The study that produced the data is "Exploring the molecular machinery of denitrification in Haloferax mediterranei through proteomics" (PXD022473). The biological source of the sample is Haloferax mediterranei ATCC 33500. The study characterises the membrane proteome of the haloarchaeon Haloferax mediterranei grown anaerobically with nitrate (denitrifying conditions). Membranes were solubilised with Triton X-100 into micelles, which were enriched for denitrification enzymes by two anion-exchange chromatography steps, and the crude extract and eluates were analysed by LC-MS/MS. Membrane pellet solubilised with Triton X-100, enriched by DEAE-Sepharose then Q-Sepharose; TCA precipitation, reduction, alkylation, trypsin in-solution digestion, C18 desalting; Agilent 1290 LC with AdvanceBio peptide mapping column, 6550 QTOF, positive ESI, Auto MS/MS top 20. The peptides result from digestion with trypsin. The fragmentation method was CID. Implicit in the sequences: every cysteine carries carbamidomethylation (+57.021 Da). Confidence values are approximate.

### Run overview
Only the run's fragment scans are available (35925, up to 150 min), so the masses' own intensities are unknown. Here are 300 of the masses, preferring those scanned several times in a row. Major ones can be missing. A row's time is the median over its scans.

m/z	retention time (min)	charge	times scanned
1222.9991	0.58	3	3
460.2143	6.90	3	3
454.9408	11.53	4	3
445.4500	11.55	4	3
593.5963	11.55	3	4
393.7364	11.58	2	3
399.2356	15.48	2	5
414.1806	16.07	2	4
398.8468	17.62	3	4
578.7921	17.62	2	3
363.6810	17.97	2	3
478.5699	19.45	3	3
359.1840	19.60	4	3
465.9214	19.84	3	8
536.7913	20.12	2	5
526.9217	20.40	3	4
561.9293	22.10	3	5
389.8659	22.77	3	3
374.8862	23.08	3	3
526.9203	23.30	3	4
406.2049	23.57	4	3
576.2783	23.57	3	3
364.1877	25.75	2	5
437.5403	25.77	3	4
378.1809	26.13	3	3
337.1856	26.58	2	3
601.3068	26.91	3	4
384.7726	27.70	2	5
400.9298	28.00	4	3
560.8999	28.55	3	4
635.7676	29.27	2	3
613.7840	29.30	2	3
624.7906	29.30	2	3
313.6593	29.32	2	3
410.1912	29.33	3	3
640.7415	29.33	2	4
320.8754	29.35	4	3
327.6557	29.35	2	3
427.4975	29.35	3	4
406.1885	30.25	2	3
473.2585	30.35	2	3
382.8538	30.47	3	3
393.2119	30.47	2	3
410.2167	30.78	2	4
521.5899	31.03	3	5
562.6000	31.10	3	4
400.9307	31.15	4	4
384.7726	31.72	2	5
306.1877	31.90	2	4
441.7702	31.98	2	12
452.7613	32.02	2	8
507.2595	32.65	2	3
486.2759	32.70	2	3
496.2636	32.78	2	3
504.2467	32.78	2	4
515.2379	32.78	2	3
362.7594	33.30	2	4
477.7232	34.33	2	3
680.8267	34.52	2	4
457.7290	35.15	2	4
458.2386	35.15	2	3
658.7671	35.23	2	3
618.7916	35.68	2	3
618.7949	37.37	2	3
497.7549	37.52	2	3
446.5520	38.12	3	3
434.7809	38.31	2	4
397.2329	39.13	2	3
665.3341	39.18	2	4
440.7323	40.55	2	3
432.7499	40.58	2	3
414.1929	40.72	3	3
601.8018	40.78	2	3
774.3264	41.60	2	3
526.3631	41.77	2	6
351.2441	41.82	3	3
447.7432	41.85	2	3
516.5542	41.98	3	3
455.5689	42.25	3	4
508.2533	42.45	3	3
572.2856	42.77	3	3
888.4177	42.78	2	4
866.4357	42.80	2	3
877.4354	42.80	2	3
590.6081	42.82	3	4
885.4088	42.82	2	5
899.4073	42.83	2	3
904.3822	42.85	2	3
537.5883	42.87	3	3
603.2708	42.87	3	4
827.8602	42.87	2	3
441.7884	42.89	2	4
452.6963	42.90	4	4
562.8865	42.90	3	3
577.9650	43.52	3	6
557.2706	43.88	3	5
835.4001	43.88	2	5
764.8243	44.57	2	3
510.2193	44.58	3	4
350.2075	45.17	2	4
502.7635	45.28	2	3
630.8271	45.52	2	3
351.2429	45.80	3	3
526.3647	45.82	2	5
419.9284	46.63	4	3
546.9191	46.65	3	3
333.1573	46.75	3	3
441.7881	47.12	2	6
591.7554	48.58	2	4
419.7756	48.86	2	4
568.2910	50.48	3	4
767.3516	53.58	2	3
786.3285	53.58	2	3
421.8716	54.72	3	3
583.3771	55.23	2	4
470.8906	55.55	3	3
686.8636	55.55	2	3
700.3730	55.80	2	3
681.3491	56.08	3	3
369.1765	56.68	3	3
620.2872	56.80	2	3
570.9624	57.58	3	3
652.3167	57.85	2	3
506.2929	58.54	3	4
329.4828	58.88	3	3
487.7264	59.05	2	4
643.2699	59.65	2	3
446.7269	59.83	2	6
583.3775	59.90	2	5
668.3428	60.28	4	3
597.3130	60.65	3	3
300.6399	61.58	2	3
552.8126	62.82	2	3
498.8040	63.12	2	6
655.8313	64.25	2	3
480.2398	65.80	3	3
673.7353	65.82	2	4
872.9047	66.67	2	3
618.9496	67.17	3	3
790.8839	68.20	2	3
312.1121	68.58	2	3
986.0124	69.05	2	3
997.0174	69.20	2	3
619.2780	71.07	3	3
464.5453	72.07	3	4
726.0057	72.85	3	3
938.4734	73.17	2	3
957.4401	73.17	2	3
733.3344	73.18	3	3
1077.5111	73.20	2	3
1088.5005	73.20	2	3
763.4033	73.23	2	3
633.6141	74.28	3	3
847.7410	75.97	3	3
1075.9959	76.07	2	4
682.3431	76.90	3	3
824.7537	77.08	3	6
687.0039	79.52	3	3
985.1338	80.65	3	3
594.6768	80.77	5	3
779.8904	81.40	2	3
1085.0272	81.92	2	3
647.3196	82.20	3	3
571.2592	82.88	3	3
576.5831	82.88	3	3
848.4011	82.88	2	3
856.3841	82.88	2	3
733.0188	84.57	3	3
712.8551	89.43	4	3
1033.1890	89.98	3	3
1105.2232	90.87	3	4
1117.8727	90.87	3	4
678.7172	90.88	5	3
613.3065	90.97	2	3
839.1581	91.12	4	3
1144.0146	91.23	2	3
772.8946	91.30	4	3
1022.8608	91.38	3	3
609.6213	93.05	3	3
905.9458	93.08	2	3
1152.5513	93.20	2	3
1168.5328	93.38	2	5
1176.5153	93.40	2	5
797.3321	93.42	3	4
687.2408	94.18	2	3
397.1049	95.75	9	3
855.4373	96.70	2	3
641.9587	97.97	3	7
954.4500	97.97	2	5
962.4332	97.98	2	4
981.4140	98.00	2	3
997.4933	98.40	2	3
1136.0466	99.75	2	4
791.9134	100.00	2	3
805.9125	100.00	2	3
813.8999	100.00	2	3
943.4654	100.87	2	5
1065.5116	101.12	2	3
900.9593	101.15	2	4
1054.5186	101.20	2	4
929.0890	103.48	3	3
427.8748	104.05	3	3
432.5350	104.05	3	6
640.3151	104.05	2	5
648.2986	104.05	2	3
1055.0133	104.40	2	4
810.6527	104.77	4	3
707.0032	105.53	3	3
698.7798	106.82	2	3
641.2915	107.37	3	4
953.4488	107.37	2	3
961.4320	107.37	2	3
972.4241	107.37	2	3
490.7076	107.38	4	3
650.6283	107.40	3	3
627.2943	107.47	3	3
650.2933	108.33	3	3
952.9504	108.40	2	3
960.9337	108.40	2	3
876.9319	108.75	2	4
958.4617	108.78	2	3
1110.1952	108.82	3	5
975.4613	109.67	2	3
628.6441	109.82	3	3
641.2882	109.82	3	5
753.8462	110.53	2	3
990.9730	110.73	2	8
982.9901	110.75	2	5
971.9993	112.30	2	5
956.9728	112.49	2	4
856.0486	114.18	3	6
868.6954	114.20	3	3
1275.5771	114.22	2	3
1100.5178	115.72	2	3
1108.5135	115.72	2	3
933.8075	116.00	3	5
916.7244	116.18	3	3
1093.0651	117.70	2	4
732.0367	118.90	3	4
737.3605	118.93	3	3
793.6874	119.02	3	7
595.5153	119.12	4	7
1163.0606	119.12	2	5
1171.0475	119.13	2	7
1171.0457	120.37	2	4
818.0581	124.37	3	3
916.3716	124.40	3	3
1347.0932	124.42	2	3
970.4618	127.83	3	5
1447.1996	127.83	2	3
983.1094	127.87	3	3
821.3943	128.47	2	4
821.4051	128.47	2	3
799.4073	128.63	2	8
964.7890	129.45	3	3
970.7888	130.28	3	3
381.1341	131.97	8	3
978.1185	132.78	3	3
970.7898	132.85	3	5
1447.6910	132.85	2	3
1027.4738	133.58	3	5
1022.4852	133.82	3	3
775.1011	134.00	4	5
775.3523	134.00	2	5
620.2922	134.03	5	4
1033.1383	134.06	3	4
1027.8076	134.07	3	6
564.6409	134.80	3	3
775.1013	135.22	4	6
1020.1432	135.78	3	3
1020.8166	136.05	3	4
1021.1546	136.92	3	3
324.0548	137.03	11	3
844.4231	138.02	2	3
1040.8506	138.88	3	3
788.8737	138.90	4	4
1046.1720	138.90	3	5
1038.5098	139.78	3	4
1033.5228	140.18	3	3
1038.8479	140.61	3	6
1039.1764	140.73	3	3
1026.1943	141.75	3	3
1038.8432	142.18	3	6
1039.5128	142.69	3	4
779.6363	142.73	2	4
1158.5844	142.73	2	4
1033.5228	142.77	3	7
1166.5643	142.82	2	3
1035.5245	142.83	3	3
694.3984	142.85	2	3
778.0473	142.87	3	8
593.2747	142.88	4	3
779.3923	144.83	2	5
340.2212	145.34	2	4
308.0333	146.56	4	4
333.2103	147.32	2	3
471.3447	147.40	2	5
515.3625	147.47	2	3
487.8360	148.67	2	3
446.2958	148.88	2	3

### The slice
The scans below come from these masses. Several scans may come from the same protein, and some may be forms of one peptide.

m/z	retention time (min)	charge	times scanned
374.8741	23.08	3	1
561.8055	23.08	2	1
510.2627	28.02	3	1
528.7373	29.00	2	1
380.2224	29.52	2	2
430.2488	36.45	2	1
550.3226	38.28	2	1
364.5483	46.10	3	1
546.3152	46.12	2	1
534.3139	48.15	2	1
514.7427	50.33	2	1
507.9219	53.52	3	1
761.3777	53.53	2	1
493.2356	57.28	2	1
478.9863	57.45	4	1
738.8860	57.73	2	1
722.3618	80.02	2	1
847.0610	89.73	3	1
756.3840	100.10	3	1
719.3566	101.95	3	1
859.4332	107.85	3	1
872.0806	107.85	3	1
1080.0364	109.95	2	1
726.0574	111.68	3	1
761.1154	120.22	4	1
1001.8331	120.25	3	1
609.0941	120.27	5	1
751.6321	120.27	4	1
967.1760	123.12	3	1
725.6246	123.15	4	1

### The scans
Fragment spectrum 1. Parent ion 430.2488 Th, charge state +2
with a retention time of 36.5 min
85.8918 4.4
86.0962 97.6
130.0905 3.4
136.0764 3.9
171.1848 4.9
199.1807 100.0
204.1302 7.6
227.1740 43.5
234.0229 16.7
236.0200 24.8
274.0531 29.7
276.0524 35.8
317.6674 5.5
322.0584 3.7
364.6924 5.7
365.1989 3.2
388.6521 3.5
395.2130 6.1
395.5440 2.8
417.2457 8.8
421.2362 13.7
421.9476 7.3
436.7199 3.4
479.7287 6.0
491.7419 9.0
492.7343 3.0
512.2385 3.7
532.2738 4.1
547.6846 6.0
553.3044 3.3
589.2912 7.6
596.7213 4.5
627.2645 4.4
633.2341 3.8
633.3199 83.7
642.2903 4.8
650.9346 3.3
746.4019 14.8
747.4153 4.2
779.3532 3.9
Shortlist:
1. IITDLER, probability 0.95
Source protein: Phosphate-specific transport system accessory protein PhoU (phoU2, I3R763)
Assigned peaks:
- a2, 199.1807
- L/I immonium, 86.0962
- y5, 633.3199
- b2, 227.1740
- y6, 746.4019
- parent-H2O^2, 421.2362
- y3, 417.2457
- y4, 532.2738
- y6-NH3^2, 365.1989

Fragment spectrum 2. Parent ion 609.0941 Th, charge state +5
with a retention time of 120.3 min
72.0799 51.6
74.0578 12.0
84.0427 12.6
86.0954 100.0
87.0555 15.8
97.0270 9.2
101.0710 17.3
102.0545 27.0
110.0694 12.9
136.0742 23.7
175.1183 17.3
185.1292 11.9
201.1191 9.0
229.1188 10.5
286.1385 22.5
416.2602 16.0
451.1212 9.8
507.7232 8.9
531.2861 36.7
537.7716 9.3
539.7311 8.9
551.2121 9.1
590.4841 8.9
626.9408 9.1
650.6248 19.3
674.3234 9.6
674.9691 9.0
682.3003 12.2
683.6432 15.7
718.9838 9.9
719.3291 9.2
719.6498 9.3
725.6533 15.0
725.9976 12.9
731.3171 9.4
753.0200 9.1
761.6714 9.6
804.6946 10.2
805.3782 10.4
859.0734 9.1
Shortlist:
1. IGDLATNLAQYAIDAEHDVYAEVDIQR plus a potassium ion in place of a proton (+37.956 Da), site not determined, probability 0.40
Source protein: Phosphate-specific transport system accessory protein PhoU (phoU2, I3R763), if the peptide is right
Assigned peaks:
- L/I immonium, 86.0954
- V immonium, 72.0799
- y4, 531.2861
- E immonium, 102.0545
- Y immonium, 136.0742
- b3, 286.1385
- y1, 175.1183
- Q immonium, 101.0710
- y3, 416.2602
- N immonium, 87.0555
- H immonium, 110.0694
- E-H2O immonium, 84.0427
- y17^3, 682.3003
- int. LA, 185.1292
- int. DL, 229.1188

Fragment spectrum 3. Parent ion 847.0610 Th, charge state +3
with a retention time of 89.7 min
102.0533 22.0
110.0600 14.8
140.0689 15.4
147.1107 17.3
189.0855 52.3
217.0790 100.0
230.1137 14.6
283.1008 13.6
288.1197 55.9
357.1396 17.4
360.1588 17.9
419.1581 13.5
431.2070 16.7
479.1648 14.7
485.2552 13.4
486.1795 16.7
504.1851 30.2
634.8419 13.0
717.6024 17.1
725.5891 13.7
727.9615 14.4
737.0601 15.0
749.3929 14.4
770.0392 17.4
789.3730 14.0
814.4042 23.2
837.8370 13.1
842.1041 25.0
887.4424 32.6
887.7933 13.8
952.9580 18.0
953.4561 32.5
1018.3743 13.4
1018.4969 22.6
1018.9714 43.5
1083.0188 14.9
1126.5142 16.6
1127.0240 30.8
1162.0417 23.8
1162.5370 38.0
Shortlist:
1. SEASEMMFETENALHEGTVLTGR, probability 0.90
Source protein: 2-ketoglutarate ferredoxin oxidoreductase subunit beta (porB, I3R4C0)
Assigned peaks:
- b2, 217.0790
- b3, 288.1197
- a2, 189.0855
- y21^2+i, 1162.5370
- y16^2, 887.4424
- y17^2+i, 953.4561
- y20^2+i, 1127.0240
- b5, 504.1851
- y21^2, 1162.0417
- y18^2, 1018.4969
- y17^2, 952.9580
- b4-H2O, 357.1396
- b5-H2O, 486.1795
- y20^2, 1126.5142
- y19^2, 1083.0188
- int. SEMM, 479.1648
- y14^2, 749.3929
- int. ASEM, 419.1581
- y9^2, 485.2552

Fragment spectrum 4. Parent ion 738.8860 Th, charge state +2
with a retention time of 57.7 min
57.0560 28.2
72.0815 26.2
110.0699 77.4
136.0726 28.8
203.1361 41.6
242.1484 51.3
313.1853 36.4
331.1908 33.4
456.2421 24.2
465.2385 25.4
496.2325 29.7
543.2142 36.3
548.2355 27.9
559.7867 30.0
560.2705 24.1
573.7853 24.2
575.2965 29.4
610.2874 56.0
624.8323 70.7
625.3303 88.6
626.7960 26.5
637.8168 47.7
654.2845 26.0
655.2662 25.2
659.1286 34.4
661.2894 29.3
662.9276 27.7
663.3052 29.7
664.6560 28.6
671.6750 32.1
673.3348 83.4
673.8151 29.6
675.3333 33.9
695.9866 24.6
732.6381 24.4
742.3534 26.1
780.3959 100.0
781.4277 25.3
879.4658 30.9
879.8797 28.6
Shortlist:
1. LANDALVAVGSQYR, probability 0.60
Source protein: Preprotein translocase subunit TatC (tatC2, I3R115), if the peptide is right
Assigned peaks:
- y7, 780.3959
- y13-H2O^2, 673.3348
- y5, 610.2874
- y12-H2O^2, 637.8168
- y8, 879.4658
- V immonium, 72.0815

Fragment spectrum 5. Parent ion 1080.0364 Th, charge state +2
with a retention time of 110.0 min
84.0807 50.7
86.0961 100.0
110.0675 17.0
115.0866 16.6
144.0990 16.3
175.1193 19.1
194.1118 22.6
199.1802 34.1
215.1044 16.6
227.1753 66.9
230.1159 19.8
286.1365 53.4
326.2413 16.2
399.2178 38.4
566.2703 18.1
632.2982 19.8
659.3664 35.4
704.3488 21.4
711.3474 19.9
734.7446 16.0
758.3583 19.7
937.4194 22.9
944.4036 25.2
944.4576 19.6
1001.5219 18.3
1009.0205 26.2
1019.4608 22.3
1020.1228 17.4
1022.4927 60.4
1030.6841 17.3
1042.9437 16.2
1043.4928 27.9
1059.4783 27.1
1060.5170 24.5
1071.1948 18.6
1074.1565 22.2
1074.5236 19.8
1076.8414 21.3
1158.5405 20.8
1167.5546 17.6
Shortlist:
1. IIVDAFDNLVDAYETHNLP, probability 0.90
Source protein: Glutamate dehydrogenase (gdhA1, I3R4R5)
Assigned peaks:
- L/I immonium, 86.0961
- b2, 227.1753
- b18^2, 1022.4927
- int. VDA, 286.1365
- b6, 659.3664
- a2, 199.1802
- y9, 1059.4783
- y10, 1158.5405
- y8, 944.4576
- b9, 1001.5219
- b3, 326.2413

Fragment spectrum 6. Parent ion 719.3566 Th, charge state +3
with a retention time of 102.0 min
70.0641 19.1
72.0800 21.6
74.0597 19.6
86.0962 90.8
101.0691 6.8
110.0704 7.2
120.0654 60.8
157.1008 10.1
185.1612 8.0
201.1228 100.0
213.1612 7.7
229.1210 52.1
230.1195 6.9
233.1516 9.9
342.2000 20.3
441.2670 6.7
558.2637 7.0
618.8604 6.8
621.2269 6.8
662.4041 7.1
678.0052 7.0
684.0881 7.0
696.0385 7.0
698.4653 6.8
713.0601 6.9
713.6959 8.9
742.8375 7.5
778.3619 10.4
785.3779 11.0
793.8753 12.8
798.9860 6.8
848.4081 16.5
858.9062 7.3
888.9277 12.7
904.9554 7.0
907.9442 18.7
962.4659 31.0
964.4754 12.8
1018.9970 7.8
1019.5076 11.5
Shortlist:
1. DIIVEAIQHDGFSHVDFLT, probability 0.80
Source protein: 2-ketoglutarate ferredoxin oxidoreductase subunit beta (porB, I3R4C0), if the peptide is right
Assigned peaks:
- a2, 201.1228
- L/I immonium, 86.0962
- y1, 120.0654
- b2, 229.1210
- b17^2, 962.4659
- V immonium, 72.0800
- b3, 342.2000
- T immonium, 74.0597
- y16^2, 907.9442
- y14^2, 793.8753
- y17^2, 964.4754
- b16^2, 888.9277
- b18^2+i, 1019.5076
- y14-NH3^2, 785.3779
- y2, 233.1516
- parent-NH3^3, 713.6959
- b18^2, 1018.9970
- H immonium, 110.0704
- Q immonium, 101.0691
- b4, 441.2670

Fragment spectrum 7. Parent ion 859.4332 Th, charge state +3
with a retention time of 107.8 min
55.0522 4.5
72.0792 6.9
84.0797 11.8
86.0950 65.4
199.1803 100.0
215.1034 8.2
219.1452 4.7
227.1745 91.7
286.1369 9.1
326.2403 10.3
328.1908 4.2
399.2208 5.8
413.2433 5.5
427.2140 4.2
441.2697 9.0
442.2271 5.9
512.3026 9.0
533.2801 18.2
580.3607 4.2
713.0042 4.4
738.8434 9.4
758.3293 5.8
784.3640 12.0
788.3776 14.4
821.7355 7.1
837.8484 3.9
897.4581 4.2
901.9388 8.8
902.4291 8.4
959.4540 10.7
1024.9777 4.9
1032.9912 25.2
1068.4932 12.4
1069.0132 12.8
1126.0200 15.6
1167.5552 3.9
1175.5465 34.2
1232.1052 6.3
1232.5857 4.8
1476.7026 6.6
Against scan 5, this peptide measures about 417.22 Da heavier. Recurring here: scan 5's b2 and b3. Shifted by that mass: that scan's y9 to 1476.7026 (y12 here).
Shortlist:
1. IIVDAFDNLVDAYETHNLPNFR, probability 0.99
Source protein: Glutamate dehydrogenase (gdhA1, I3R4R5)
Assigned peaks:
- a2, 199.1803
- b2, 227.1745
- L/I immonium, 86.0950
- y20^2, 1175.5465
- y17^2, 1032.9912
- y4, 533.2801
- y19^2, 1126.0200
- y13^2, 788.3776
- y18^2, 1068.4932
- y16^2, 959.4540
- b3, 326.2403
- y12^2, 738.8434
- int. VDA, 286.1369
- b4, 441.2697
- b5, 512.3026
- y15^2, 901.9388
- int. VD, 215.1034
- y21^3, 821.7355
- V immonium, 72.0792
- y12, 1476.7026
- y21^2, 1232.1052
- int. DNLV, 442.2271
- int. IVDA, 399.2208
- y7, 897.4581

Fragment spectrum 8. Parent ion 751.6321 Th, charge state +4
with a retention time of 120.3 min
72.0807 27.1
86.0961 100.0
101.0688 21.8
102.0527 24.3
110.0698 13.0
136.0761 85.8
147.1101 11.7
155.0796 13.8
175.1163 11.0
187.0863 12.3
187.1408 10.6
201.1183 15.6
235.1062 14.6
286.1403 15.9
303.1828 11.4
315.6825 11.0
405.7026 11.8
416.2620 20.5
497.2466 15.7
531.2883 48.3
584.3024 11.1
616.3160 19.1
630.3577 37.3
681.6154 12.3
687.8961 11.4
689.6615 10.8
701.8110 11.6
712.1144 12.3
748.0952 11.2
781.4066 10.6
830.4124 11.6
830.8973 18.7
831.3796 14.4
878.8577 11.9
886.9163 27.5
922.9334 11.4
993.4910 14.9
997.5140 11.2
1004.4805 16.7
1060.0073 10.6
Shortlist:
1. IGDLATNLAQYAIDAEHDVYAEVDIQR, probability 0.90
Source protein: Phosphate-specific transport system accessory protein PhoU (phoU2, I3R763)
Assigned peaks:
- L/I immonium, 86.0961
- Y immonium, 136.0761
- y4, 531.2883
- y5, 630.3577
- y15^2, 886.9163
- V immonium, 72.0807
- y3, 416.2620
- b3, 286.1403
- y8^2, 497.2466
- y8, 993.4910
- int. YA, 235.1062
- H immonium, 110.0698
- y2, 303.1828
- b10, 997.5140
- y1, 175.1163
- y5^2, 315.6825
- b8-NH3, 781.4066

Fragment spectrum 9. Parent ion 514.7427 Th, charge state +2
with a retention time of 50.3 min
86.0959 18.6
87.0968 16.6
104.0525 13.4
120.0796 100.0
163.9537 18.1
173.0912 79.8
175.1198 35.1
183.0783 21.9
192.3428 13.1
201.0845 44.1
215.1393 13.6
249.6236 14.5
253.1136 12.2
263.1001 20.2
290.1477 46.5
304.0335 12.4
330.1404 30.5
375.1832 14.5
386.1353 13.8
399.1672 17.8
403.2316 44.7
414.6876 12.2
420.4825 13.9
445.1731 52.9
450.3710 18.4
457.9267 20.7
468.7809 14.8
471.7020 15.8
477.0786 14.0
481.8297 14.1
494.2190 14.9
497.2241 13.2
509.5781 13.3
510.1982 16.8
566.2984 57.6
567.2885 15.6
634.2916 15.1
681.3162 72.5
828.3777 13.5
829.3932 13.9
Shortlist:
1. EAFDYLDR, probability 0.99
Source protein: Glutamate dehydrogenase (gdhA1, I3R4R5)
Assigned peaks:
- F immonium, 120.0796
- a2, 173.0912
- y5, 681.3162
- y4, 566.2984
- b4-H2O, 445.1731
- y2, 290.1477
- y3, 403.2316
- b2, 201.0845
- y1, 175.1198
- b3-H2O, 330.1404
- b2-H2O, 183.0783
- L/I immonium, 86.0959
- y6, 828.3777

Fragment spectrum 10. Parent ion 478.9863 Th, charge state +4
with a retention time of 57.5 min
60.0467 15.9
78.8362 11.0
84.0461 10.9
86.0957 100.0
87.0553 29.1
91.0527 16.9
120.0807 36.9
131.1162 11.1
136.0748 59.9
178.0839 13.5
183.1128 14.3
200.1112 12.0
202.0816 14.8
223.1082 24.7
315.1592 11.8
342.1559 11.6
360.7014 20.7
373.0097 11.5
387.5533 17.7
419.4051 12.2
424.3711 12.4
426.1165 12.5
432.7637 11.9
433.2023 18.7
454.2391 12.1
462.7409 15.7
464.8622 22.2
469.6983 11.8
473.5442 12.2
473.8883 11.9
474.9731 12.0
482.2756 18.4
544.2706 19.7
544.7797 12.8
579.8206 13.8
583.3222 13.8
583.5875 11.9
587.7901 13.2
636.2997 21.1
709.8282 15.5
Shortlist:
1. LNSYFNSYGFHTIHGR, probability 0.90
Source protein: 2-ketoglutarate ferredoxin oxidoreductase subunit beta (porB, I3R4C0)
Assigned peaks:
- L/I immonium, 86.0957
- Y immonium, 136.0748
- F immonium, 120.0807
- N immonium, 87.0553
- y11-NH3^2, 636.2997
- y6^2, 360.7014
- y9^2, 544.2706
- y4, 482.2756
- y8^2, 462.7409
- y12-NH3^2, 709.8282
- int. NS, 202.0816
- y5, 583.3222
- y10^2, 587.7901
- y8-NH3^2, 454.2391
- b3, 315.1592
- int. GFH, 342.1559

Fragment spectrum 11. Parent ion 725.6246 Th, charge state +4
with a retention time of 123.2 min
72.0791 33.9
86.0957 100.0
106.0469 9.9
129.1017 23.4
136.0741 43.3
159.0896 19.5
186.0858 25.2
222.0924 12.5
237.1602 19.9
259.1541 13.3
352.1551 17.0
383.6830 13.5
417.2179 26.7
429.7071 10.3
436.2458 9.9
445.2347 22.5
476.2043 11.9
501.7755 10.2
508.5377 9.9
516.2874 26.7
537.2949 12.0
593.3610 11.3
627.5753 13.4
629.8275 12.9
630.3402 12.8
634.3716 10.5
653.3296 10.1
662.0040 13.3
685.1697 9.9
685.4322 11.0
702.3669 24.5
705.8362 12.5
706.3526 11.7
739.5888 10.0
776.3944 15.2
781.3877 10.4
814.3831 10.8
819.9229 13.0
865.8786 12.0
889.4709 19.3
Shortlist:
1. DVHVLPDILANAGGVTVSYFEWVQNR, probability 0.90
Source protein: Glutamate dehydrogenase (gdhA1, I3R4R5)
Assigned peaks:
- L/I immonium, 86.0957
- Y immonium, 136.0741
- V immonium, 72.0791
- y3, 417.2179
- y4, 516.2874
- int. AN, 186.0858
- y5, 702.3669
- b8^2, 445.2347
- W immonium, 159.0896
- b8, 889.4709
- b3, 352.1551
- b7, 776.3944
- b12^2, 629.8275
- y11-H2O^2, 705.8362
- b10^2, 537.2949
- y6-NH3, 814.3831
- b9^2, 501.7755
- b8-H2O^2, 436.2458

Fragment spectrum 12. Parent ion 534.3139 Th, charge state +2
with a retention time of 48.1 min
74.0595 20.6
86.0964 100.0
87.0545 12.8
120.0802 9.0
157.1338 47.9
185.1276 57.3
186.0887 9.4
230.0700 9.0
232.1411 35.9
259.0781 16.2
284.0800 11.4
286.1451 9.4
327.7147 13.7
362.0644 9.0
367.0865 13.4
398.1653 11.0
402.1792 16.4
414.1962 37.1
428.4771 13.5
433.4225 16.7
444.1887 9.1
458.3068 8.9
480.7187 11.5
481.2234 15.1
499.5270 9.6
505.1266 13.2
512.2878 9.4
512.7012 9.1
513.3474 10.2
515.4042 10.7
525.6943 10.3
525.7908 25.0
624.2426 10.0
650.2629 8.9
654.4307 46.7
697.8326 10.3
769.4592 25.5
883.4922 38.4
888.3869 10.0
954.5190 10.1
Shortlist:
1. IANDPVILGR, probability 0.99
Source protein: dihydrofolate reductase (folA, I3R495)
Assigned peaks:
- L/I immonium, 86.0964
- b2, 185.1276
- a2, 157.1338
- y6, 654.4307
- y8, 883.4922
- b4, 414.1962
- y2, 232.1411
- y7, 769.4592
- parent-NH3^2, 525.7908
- y6^2, 327.7147
- N immonium, 87.0545
- int. ANDP, 398.1653
- y9, 954.5190
- y4, 458.3068

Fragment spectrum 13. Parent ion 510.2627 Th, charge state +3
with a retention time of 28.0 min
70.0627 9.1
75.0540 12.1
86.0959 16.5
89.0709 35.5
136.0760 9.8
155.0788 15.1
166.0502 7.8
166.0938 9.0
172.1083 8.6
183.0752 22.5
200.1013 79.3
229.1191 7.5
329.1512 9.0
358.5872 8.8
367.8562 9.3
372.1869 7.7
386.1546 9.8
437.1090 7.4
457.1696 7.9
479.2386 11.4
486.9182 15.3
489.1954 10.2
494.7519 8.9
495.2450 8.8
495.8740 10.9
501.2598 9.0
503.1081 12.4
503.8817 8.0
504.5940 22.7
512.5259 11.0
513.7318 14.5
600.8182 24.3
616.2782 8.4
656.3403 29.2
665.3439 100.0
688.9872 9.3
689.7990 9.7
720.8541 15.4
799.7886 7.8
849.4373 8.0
Shortlist:
1. AQEVIEGDREINR, probability 0.90
Source protein: Phosphate-specific transport system accessory protein PhoU (phoU2, I3R763)
Assigned peaks:
- y11^2, 665.3439
- b2, 200.1013
- y11-H2O^2, 656.3403
- y10^2, 600.8182
- parent-NH3^3, 504.5940
- b2-NH3, 183.0752
- L/I immonium, 86.0959
- y12-NH3^2, 720.8541
- b3, 329.1512
- y8^2, 494.7519
- a2, 172.1083
- int. EV, 229.1191

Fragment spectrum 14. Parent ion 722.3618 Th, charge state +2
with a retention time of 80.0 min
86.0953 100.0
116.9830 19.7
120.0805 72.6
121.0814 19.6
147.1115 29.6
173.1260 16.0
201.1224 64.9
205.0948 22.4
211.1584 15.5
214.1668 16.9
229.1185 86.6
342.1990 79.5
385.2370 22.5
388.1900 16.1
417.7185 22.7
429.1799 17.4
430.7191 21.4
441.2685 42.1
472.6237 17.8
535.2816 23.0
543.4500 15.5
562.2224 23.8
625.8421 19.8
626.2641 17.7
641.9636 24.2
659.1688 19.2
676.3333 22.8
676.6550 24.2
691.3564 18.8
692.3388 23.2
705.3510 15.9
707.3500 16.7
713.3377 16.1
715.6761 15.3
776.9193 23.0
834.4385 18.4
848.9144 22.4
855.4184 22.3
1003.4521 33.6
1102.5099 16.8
Shortlist:
1. DIIVEAIQHDGFS, probability 0.60
Source protein: 2-ketoglutarate ferredoxin oxidoreductase subunit beta (porB, I3R4C0), if the peptide is right
Assigned peaks:
- L/I immonium, 86.0953
- b2, 229.1185
- b3, 342.1990
- F immonium, 120.0805
- a2, 201.1224
- b4, 441.2685
- y9, 1003.4521
- y5, 562.2224
- int. GF, 205.0948
- y10, 1102.5099

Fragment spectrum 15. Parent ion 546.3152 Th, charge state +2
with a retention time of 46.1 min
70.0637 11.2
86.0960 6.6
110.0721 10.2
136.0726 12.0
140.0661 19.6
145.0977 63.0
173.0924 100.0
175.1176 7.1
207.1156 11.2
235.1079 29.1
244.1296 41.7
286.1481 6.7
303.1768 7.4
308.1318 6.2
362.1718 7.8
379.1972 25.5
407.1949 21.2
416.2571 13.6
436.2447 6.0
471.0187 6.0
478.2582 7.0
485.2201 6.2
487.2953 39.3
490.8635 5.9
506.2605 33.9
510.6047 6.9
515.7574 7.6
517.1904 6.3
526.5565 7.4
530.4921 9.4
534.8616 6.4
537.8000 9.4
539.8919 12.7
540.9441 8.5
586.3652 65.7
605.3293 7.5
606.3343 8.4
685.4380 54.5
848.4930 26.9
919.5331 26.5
Shortlist:
1. TAAYVVAIQR, probability 0.99
Source protein: Glutamate dehydrogenase (gdhA1, I3R4R5)
Assigned peaks:
- b2, 173.0924
- y5, 586.3652
- a2, 145.0977
- y6, 685.4380
- b3, 244.1296
- y4, 487.2953
- b5, 506.2605
- int. AY, 235.1079
- y7, 848.4930
- y8, 919.5331
- a4, 379.1972
- b4, 407.1949
- y3, 416.2571
- parent-NH3^2, 537.8000
- b6, 605.3293
- y2, 303.1768
- y1, 175.1176
- y2-NH3, 286.1481
- L/I immonium, 86.0960

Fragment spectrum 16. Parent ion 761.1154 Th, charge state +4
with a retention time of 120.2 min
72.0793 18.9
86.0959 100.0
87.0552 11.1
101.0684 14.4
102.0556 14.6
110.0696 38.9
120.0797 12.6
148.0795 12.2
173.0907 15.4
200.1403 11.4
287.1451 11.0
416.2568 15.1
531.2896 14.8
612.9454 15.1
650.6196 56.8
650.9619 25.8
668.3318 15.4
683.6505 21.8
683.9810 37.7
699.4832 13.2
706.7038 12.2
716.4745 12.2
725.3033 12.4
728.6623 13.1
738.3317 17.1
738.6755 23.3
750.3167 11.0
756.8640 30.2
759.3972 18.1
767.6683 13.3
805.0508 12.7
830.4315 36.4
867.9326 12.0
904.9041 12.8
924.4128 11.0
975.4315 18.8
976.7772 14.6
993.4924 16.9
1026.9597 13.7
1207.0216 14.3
Shortlist:
1. IGDLATNLAQYAIDAEHDVYAEVDIQR + a potassium ion in place of a proton (+37.956 Da) (site open), probability 0.40
Source protein: Phosphate-specific transport system accessory protein PhoU (phoU2, I3R763), if the peptide is right
Assigned peaks:
- L/I immonium, 86.0959
- H immonium, 110.0696
- y7, 830.4315
- V immonium, 72.0793
- b18^2, 975.4315
- y6, 759.3972
- y8, 993.4924
- int. AT, 173.0907
- y3, 416.2568
- y4, 531.2896
- y26^3, 976.7772
- E immonium, 102.0556
- N immonium, 87.0552

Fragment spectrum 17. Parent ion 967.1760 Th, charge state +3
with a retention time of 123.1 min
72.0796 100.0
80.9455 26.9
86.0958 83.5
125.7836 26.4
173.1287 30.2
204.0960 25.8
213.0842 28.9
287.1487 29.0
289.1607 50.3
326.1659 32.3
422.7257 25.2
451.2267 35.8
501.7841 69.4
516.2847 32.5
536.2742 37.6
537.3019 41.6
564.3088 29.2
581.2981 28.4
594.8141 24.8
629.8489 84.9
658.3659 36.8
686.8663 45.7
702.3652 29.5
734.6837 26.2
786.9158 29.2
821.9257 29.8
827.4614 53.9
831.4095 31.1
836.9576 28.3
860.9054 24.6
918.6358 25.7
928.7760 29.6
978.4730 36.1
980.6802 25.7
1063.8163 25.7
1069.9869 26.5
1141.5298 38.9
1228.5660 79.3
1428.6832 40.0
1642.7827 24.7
The same neutral mass as scan 11, at another charge and at about the same time. Shared peaks include scan 11's b9^2, b10^2, y4 and y5.
Shortlist:
1. DVHVLPDILANAGGVTVSYFEWVQNR, probability 0.90
Source protein: Glutamate dehydrogenase (gdhA1, I3R4R5)
Assigned peaks:
- V immonium, 72.0796
- b12^2, 629.8489
- L/I immonium, 86.0958
- y9, 1228.5660
- b9^2, 501.7841
- b17-H2O^2, 827.4614
- y2, 289.1607
- b14^2, 686.8663
- b10^2, 537.3019
- y11, 1428.6832
- y8, 1141.5298
- y7, 978.4730
- b4, 451.2267
- y4, 516.2847
- y6, 831.4095
- y5, 702.3652
- b5, 564.3088
- b16^2, 786.9158
- int. PD, 213.0842

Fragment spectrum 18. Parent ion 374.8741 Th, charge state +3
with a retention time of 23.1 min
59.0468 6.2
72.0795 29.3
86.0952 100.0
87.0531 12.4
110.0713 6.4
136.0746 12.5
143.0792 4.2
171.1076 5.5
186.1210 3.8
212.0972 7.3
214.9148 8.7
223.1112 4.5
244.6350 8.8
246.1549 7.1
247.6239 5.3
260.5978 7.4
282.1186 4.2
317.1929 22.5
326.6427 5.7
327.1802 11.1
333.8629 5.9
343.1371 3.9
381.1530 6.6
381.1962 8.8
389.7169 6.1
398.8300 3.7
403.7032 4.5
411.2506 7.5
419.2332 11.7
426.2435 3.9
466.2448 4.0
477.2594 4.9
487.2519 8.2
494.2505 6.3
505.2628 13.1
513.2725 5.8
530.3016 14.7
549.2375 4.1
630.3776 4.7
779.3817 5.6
Shortlist:
1. IGDHAVNVAAR, probability 0.99
Source protein: Phosphate-specific transport system accessory protein PhoU (phoU2, I3R763)
Assigned peaks:
- L/I immonium, 86.0952
- V immonium, 72.0795
- y3, 317.1929
- y5, 530.3016
- y10^2, 505.2628
- y8^2, 419.2332
- y2, 246.1549
- int. GDHA, 381.1530
- H immonium, 110.0713
- y5-NH3, 513.2725
- b5^2, 247.6239

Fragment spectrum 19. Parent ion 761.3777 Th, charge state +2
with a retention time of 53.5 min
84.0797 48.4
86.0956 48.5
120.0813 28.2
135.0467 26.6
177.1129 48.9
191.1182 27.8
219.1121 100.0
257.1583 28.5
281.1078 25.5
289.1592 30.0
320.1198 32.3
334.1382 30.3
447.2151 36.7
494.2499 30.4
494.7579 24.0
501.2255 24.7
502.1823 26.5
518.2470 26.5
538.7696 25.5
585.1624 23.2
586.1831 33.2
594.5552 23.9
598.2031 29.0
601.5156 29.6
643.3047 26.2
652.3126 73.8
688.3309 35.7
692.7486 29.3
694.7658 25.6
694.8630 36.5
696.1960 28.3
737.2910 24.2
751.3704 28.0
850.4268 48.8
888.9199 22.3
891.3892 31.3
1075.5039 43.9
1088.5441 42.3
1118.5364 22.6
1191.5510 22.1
Shortlist:
1. FALDALEDKDEQK, probability 0.90
Source protein: Phosphate-specific transport system accessory protein PhoU (phoU2, I3R763)
Assigned peaks:
- b2, 219.1121
- y11^2, 652.3126
- L/I immonium, 86.0956
- K-NH3 immonium, 84.0797
- y9, 1075.5039
- b4, 447.2151
- b12^2, 688.3309
- y7, 891.3892
- y2-H2O, 257.1583
- F immonium, 120.0813
- a2, 191.1182
- b5, 518.2470
- y11-H2O^2, 643.3047
- y4-H2O, 501.2255
- b10, 1118.5364

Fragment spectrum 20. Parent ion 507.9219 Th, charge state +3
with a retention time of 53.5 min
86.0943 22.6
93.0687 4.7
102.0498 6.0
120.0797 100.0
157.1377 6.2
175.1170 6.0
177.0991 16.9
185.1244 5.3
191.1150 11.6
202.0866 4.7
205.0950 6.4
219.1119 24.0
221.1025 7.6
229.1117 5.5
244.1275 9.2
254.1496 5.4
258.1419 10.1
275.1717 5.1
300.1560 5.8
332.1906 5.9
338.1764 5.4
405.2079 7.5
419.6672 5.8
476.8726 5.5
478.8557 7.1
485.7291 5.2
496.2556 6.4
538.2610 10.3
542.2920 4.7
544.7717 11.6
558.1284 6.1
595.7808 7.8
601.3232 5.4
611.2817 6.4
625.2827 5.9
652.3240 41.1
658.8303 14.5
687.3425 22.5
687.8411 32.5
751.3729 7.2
Shortlist:
1. FALDALEDKDEQK, probability 0.90
Source protein: Phosphate-specific transport system accessory protein PhoU (phoU2, I3R763)
Assigned peaks:
- F immonium, 120.0797
- y11^2, 652.3240
- y12^2, 687.8411
- b2, 219.1119
- L/I immonium, 86.0943
- a2, 191.1150
- y9^2, 538.2610
- y2-NH3, 258.1419
- int. DK, 244.1275
- y10^2, 595.7808
- int. ALD, 300.1560
- y2, 275.1717

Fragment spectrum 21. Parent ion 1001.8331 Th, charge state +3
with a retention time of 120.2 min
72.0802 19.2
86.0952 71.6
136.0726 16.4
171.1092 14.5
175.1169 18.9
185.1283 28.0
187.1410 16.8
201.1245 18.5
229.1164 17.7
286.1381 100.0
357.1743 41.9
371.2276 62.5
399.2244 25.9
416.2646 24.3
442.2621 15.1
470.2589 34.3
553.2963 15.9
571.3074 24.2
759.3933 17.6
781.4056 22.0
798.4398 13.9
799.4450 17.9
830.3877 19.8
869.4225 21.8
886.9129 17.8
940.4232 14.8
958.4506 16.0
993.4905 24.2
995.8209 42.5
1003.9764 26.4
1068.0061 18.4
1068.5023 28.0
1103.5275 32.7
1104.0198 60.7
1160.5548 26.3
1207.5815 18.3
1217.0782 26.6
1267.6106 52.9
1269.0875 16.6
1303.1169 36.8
The same neutral mass as scan 8, at another charge and at about the same time. Shared peaks include that scan's b3, y1, y3, y8 and y15^2.
Shortlist:
1. IGDLATNLAQYAIDAEHDVYAEVDIQR, probability 0.99
Source protein: Phosphate-specific transport system accessory protein PhoU (phoU2, I3R763)
Assigned peaks:
- b3, 286.1381
- L/I immonium, 86.0952
- a4, 371.2276
- y19^2+i, 1104.0198
- y22^2, 1267.6106
- parent-H2O^3, 995.8209
- int. DIQ, 357.1743
- y23^2, 1303.1169
- b5, 470.2589
- y19^2, 1103.5275
- int. LA, 185.1283
- y18^2+i, 1068.5023
- y21^2, 1217.0782
- y17^2, 1003.9764
- b4, 399.2244
- y3, 416.2646
- y8, 993.4905
- b6, 571.3074
- b8-NH3, 781.4056
- y14^2, 830.3877
- V immonium, 72.0802
- y1, 175.1169
- int. DL-CO, 201.1245
- y18^2, 1068.0061
- y10, 1207.5815
- y15^2, 886.9129
- int. DL, 229.1164
- y6, 759.3933
- b6-H2O, 553.2963
- a5, 442.2621
- b8, 798.4398

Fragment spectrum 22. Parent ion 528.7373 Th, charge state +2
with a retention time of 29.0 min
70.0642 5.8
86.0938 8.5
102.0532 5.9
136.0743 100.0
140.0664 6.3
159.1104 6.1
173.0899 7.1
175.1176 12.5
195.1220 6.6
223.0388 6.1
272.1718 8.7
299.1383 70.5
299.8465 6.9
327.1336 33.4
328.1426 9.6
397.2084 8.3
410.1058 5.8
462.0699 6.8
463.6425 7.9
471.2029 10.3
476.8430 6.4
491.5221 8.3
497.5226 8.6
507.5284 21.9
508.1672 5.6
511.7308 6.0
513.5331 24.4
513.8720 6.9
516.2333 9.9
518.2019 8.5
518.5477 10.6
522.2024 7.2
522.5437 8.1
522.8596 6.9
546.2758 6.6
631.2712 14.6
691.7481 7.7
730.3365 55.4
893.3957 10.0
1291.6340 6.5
Shortlist:
1. YYVDEDRP, probability 0.99
Source protein: 2-ketoglutarate ferredoxin oxidoreductase subunit beta (porB, I3R4C0)
Assigned peaks:
- Y immonium, 136.0743
- a2, 299.1383
- y6, 730.3365
- b2, 327.1336
- y5, 631.2712
- b7^2, 471.2029
- y7, 893.3957
- y2, 272.1718
- P immonium, 70.0642

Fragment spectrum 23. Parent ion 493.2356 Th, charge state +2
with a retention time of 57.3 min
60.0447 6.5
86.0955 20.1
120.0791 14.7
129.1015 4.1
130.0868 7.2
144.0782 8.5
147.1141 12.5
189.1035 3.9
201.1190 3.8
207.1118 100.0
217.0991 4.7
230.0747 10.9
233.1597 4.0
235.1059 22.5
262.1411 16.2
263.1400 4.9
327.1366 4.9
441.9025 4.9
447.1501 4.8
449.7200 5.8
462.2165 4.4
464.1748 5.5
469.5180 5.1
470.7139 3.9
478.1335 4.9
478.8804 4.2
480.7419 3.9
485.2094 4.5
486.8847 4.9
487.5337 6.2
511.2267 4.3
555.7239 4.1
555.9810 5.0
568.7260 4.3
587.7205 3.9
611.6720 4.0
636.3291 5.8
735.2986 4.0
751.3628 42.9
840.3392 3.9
Shortlist:
1. SFDNFLDK, probability 0.99
Source protein: 2-ketoglutarate ferredoxin oxidoreductase subunit beta (porB, I3R4C0)
Assigned peaks:
- a2, 207.1118
- y6, 751.3628
- b2, 235.1059
- L/I immonium, 86.0955
- y2, 262.1411
- F immonium, 120.0791
- y1, 147.1141
- y1-NH3, 130.0868
- a1, 60.0447
- y7^2, 449.7200
- y5, 636.3291
- b4, 464.1748
- b4-NH3, 447.1501
- b2-H2O, 217.0991
- y1-H2O, 129.1015

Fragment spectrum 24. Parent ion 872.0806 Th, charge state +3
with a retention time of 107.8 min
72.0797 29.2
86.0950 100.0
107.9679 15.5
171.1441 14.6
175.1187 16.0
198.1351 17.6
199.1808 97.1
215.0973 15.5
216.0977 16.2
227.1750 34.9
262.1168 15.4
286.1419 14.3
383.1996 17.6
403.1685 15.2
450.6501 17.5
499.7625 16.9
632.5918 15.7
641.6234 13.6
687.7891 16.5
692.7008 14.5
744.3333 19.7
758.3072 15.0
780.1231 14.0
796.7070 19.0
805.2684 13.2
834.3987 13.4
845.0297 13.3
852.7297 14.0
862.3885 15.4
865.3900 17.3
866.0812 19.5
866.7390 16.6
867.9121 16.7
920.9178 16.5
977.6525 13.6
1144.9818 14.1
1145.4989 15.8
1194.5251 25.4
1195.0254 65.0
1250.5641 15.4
Shortlist:
1. IIVDAFDNLVDAYETHNLPNFR + a calcium ion in place of two protons (+37.947 Da) (site open), probability 0.35
Source protein: Glutamate dehydrogenase (gdhA1, I3R4R5), if the peptide is right
Assigned peaks:
- L/I immonium, 86.0950
- a2, 199.1808
- y20^2+i, 1195.0254
- b2, 227.1750
- V immonium, 72.0797
- y20^2, 1194.5251
- parent-H2O^3, 866.0812
- y8^2, 499.7625
- y15^2, 920.9178
- y1, 175.1187
- int. NF, 262.1168
- int. VDA, 286.1419
- y19^2, 1144.9818

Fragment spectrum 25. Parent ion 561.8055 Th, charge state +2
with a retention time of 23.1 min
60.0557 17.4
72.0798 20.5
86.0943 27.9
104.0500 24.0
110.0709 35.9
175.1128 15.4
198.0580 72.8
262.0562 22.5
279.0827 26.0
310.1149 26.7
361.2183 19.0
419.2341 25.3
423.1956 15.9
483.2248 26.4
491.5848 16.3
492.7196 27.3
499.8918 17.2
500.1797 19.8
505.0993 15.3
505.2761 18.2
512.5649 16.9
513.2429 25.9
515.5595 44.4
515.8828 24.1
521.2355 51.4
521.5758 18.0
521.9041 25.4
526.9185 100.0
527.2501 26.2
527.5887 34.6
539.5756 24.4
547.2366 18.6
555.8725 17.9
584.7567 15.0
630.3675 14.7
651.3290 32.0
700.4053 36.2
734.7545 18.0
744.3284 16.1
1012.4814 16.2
Shortlist:
1. IGDHAVNVAAR, probability 0.60
Source protein: Phosphate-specific transport system accessory protein PhoU (phoU2, I3R763), if the peptide is right
Assigned peaks:
- y7, 700.4053
- H immonium, 110.0709
- L/I immonium, 86.0943
- y8^2, 419.2341
- V immonium, 72.0798
- b4, 423.1956

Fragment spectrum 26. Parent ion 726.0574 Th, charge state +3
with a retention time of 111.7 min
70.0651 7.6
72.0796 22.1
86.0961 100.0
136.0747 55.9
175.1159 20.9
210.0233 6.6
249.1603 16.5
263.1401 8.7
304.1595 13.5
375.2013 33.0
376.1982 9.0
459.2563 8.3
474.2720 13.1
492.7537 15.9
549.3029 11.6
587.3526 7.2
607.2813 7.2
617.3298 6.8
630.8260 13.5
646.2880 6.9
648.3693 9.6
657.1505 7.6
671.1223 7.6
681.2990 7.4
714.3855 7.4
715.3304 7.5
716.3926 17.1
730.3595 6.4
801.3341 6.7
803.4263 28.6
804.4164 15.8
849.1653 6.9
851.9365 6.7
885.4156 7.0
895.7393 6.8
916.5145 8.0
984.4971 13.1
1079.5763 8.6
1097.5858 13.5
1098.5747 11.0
Shortlist:
1. LRELEEDVLYLSELVAER, probability 0.99
Source protein: Phosphate-specific transport system accessory protein PhoU (phoU2, I3R763)
Assigned peaks:
- L/I immonium, 86.0961
- Y immonium, 136.0747
- y3, 375.2013
- y7, 803.4263
- V immonium, 72.0796
- y1, 175.1159
- y6, 716.3926
- b8^2, 492.7537
- b9, 1097.5858
- y2, 304.1595
- b10^2, 630.8260
- y4, 474.2720
- b8, 984.4971
- b9^2, 549.3029
- y9, 1079.5763
- y8, 916.5145
- y5, 587.3526
- b7, 885.4156
- b14^2, 851.9365

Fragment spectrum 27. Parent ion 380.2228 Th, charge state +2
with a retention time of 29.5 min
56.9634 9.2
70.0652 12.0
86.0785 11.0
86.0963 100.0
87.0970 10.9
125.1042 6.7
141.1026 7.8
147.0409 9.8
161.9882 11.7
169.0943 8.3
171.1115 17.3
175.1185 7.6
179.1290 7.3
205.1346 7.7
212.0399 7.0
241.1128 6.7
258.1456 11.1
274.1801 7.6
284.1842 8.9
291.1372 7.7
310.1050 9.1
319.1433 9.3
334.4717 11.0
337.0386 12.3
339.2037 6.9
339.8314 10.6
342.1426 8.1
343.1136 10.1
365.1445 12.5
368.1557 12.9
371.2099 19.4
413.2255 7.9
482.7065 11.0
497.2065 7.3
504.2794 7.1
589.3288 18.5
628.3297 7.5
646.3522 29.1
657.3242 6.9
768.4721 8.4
Shortlist:
1. IGSVLDR, probability 0.80
Source protein: HlyC/CorC family transporter (imd3, I3R6M8), if the peptide is right
Assigned peaks:
- L/I immonium, 86.0963
- y6, 646.3522
- parent-H2O^2, 371.2099
- y5, 589.3288
- b2, 171.1115
- b3, 258.1456
- y1, 175.1185
- y6-H2O, 628.3297
- b4-H2O, 339.2037

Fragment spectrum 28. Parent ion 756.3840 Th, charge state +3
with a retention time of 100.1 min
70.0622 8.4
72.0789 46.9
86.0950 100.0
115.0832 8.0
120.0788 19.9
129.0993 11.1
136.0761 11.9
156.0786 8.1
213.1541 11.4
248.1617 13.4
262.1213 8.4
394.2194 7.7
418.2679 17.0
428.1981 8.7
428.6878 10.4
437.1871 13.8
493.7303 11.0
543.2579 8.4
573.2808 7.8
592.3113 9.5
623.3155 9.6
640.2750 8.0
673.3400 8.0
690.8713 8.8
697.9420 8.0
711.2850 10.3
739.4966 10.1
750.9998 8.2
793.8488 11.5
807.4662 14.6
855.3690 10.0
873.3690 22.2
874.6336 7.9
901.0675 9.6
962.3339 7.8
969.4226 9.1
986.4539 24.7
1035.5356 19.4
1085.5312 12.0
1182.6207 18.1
Shortlist:
1. ENHDITYIVFNNEIFGLTK, probability 0.90
Source protein: 2-ketoglutarate ferredoxin oxidoreductase subunit beta (porB, I3R4C0)
Assigned peaks:
- L/I immonium, 86.0950
- V immonium, 72.0789
- b8, 986.4539
- b7, 873.3690
- F immonium, 120.0788
- y9, 1035.5356
- y10, 1182.6207
- y4, 418.2679
- y7, 807.4662
- b7^2, 437.1871
- y2, 248.1617
- b9, 1085.5312
- Y immonium, 136.0761
- b8^2, 493.7303
- b7-H2O, 855.3690
- b8-NH3, 969.4226
- b9^2, 543.2579

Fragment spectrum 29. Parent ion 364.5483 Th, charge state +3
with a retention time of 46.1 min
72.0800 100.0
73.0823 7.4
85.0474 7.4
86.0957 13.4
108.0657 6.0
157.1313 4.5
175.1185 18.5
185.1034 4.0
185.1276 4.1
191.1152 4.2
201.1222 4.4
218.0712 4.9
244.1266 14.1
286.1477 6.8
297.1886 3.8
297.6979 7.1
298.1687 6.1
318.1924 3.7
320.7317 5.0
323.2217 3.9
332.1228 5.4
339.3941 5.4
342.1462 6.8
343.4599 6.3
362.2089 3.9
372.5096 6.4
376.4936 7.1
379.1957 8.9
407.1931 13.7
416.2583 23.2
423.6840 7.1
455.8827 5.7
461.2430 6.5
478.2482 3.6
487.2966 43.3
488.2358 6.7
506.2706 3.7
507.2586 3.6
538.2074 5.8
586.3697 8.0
The same neutral mass as scan 15, at another charge and at about the same time. The peaks in common include scan 15's b3, b4, b5, y1, y3, y4 and y5.
Shortlist:
1. TAAYVVAIQR, probability 0.99
Source protein: Glutamate dehydrogenase (gdhA1, I3R4R5)
Assigned peaks:
- V immonium, 72.0800
- y4, 487.2966
- y3, 416.2583
- y1, 175.1185
- b3, 244.1266
- b4, 407.1931
- L/I immonium, 86.0957
- a4, 379.1957
- y5, 586.3697
- V immonium+i, 73.0823
- y2-NH3, 286.1477
- int. AI-CO, 157.1313
- int. AI, 185.1276
- int. YVV, 362.2089
- b5, 506.2706

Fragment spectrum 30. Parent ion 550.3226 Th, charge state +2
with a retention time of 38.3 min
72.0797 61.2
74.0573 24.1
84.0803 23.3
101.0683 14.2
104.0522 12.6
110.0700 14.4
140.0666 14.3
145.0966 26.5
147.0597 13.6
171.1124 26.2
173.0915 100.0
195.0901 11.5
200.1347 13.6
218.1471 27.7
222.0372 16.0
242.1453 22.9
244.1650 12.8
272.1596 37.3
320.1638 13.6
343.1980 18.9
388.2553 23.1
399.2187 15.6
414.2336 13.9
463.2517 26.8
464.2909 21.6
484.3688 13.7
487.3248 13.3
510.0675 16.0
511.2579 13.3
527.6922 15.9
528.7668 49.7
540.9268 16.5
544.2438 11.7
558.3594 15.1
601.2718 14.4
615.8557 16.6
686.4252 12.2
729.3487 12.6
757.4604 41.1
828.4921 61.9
Shortlist:
1. TAVAAQAVGIAK, probability 0.90
Source protein: Acyl-CoA dehydrogenase (caiA, I3R4N8)
Assigned peaks:
- b2, 173.0915
- y9, 828.4921
- V immonium, 72.0797
- y8, 757.4604
- b3, 272.1596
- y2, 218.1471
- a2, 145.0966
- int. AV, 171.1124
- K-NH3 immonium, 84.0803
- y4, 388.2553
- y10^2, 464.2909
- b4, 343.1980
- y6, 558.3594
- b5, 414.2336
- y5, 487.3248
- a3, 244.1650
- y7, 686.4252

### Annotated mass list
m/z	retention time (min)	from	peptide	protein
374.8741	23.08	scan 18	IGDHAVNVAAR	phoU2
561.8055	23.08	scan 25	IGDHAVNVAAR (uncertain)	phoU2, if the peptide is right
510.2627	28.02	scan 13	AQEVIEGDREINR	phoU2
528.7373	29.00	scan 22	YYVDEDRP	porB
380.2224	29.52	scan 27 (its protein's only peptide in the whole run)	IGSVLDR (uncertain)	imd3, if the peptide is right (rests on one peptide)
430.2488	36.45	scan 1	IITDLER	phoU2
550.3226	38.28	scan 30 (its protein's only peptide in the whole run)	TAVAAQAVGIAK	caiA (rests on one peptide)
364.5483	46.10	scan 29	TAAYVVAIQR	gdhA1
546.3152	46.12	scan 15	TAAYVVAIQR	gdhA1
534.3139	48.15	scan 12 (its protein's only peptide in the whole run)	IANDPVILGR	folA (rests on one peptide)
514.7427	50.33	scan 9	EAFDYLDR	gdhA1
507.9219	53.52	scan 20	FALDALEDKDEQK	phoU2
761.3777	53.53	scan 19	FALDALEDKDEQK	phoU2
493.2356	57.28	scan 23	SFDNFLDK	porB
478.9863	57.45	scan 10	LNSYFNSYGFHTIHGR	porB
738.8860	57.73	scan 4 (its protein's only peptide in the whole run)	LANDALVAVGSQYR (uncertain)	tatC2, if the peptide is right (rests on one peptide)
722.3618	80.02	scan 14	DIIVEAIQHDGFS (uncertain)	porB, if the peptide is right
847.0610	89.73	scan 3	SEASEMMFETENALHEGTVLTGR	porB
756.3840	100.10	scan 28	ENHDITYIVFNNEIFGLTK	porB
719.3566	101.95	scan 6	DIIVEAIQHDGFSHVDFLT (uncertain)	porB, if the peptide is right
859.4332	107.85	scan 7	IIVDAFDNLVDAYETHNLPNFR	gdhA1
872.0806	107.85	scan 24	IIVDAFDNLVDAYETHNLPNFR + a calcium ion in place of two protons (+37.947 Da) (site open) (only a guess)	gdhA1, if the peptide is right
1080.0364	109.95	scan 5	IIVDAFDNLVDAYETHNLP	gdhA1
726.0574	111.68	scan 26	LRELEEDVLYLSELVAER	phoU2
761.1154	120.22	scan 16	IGDLATNLAQYAIDAEHDVYAEVDIQR and a potassium ion in place of a proton (+37.956 Da), position not fixed by the fragments (only a guess)	phoU2, if the peptide is right
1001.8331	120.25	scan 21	IGDLATNLAQYAIDAEHDVYAEVDIQR	phoU2
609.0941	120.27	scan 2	IGDLATNLAQYAIDAEHDVYAEVDIQR with a potassium ion in place of a proton (+37.956 Da); the site is not settled (only a guess)	phoU2, if the peptide is right
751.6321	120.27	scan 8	IGDLATNLAQYAIDAEHDVYAEVDIQR	phoU2
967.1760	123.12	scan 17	DVHVLPDILANAGGVTVSYFEWVQNR	gdhA1
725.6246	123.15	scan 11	DVHVLPDILANAGGVTVSYFEWVQNR	gdhA1

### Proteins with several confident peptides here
- Scans 1, 8, 13, 18, 19, 20, 21 and 26: 6 peptides of Phosphate-specific transport system accessory protein PhoU (phoU2, I3R763). These scans cover residues 10-27, 30-55, 87-120 and 203-213 of its 226 residues. Scans 2, 16 and 25 may belong here too.
- Scans 3, 10, 22, 23 and 28: 5 peptides of 2-ketoglutarate ferredoxin oxidoreductase subunit beta (porB, I3R4C0). These scans cover residues 67-82, 122-140, 242-272 and 303-310 of its 312 residues. Scans 6 and 14 may belong here too.
- Scans 5, 7, 9, 11, 15, 17 and 29: 5 peptides of Glutamate dehydrogenase (gdhA1, I3R4R5). These scans cover residues 200-207, 332-357 and 374-405 of its 417 residues. Scan 24 may belong here too.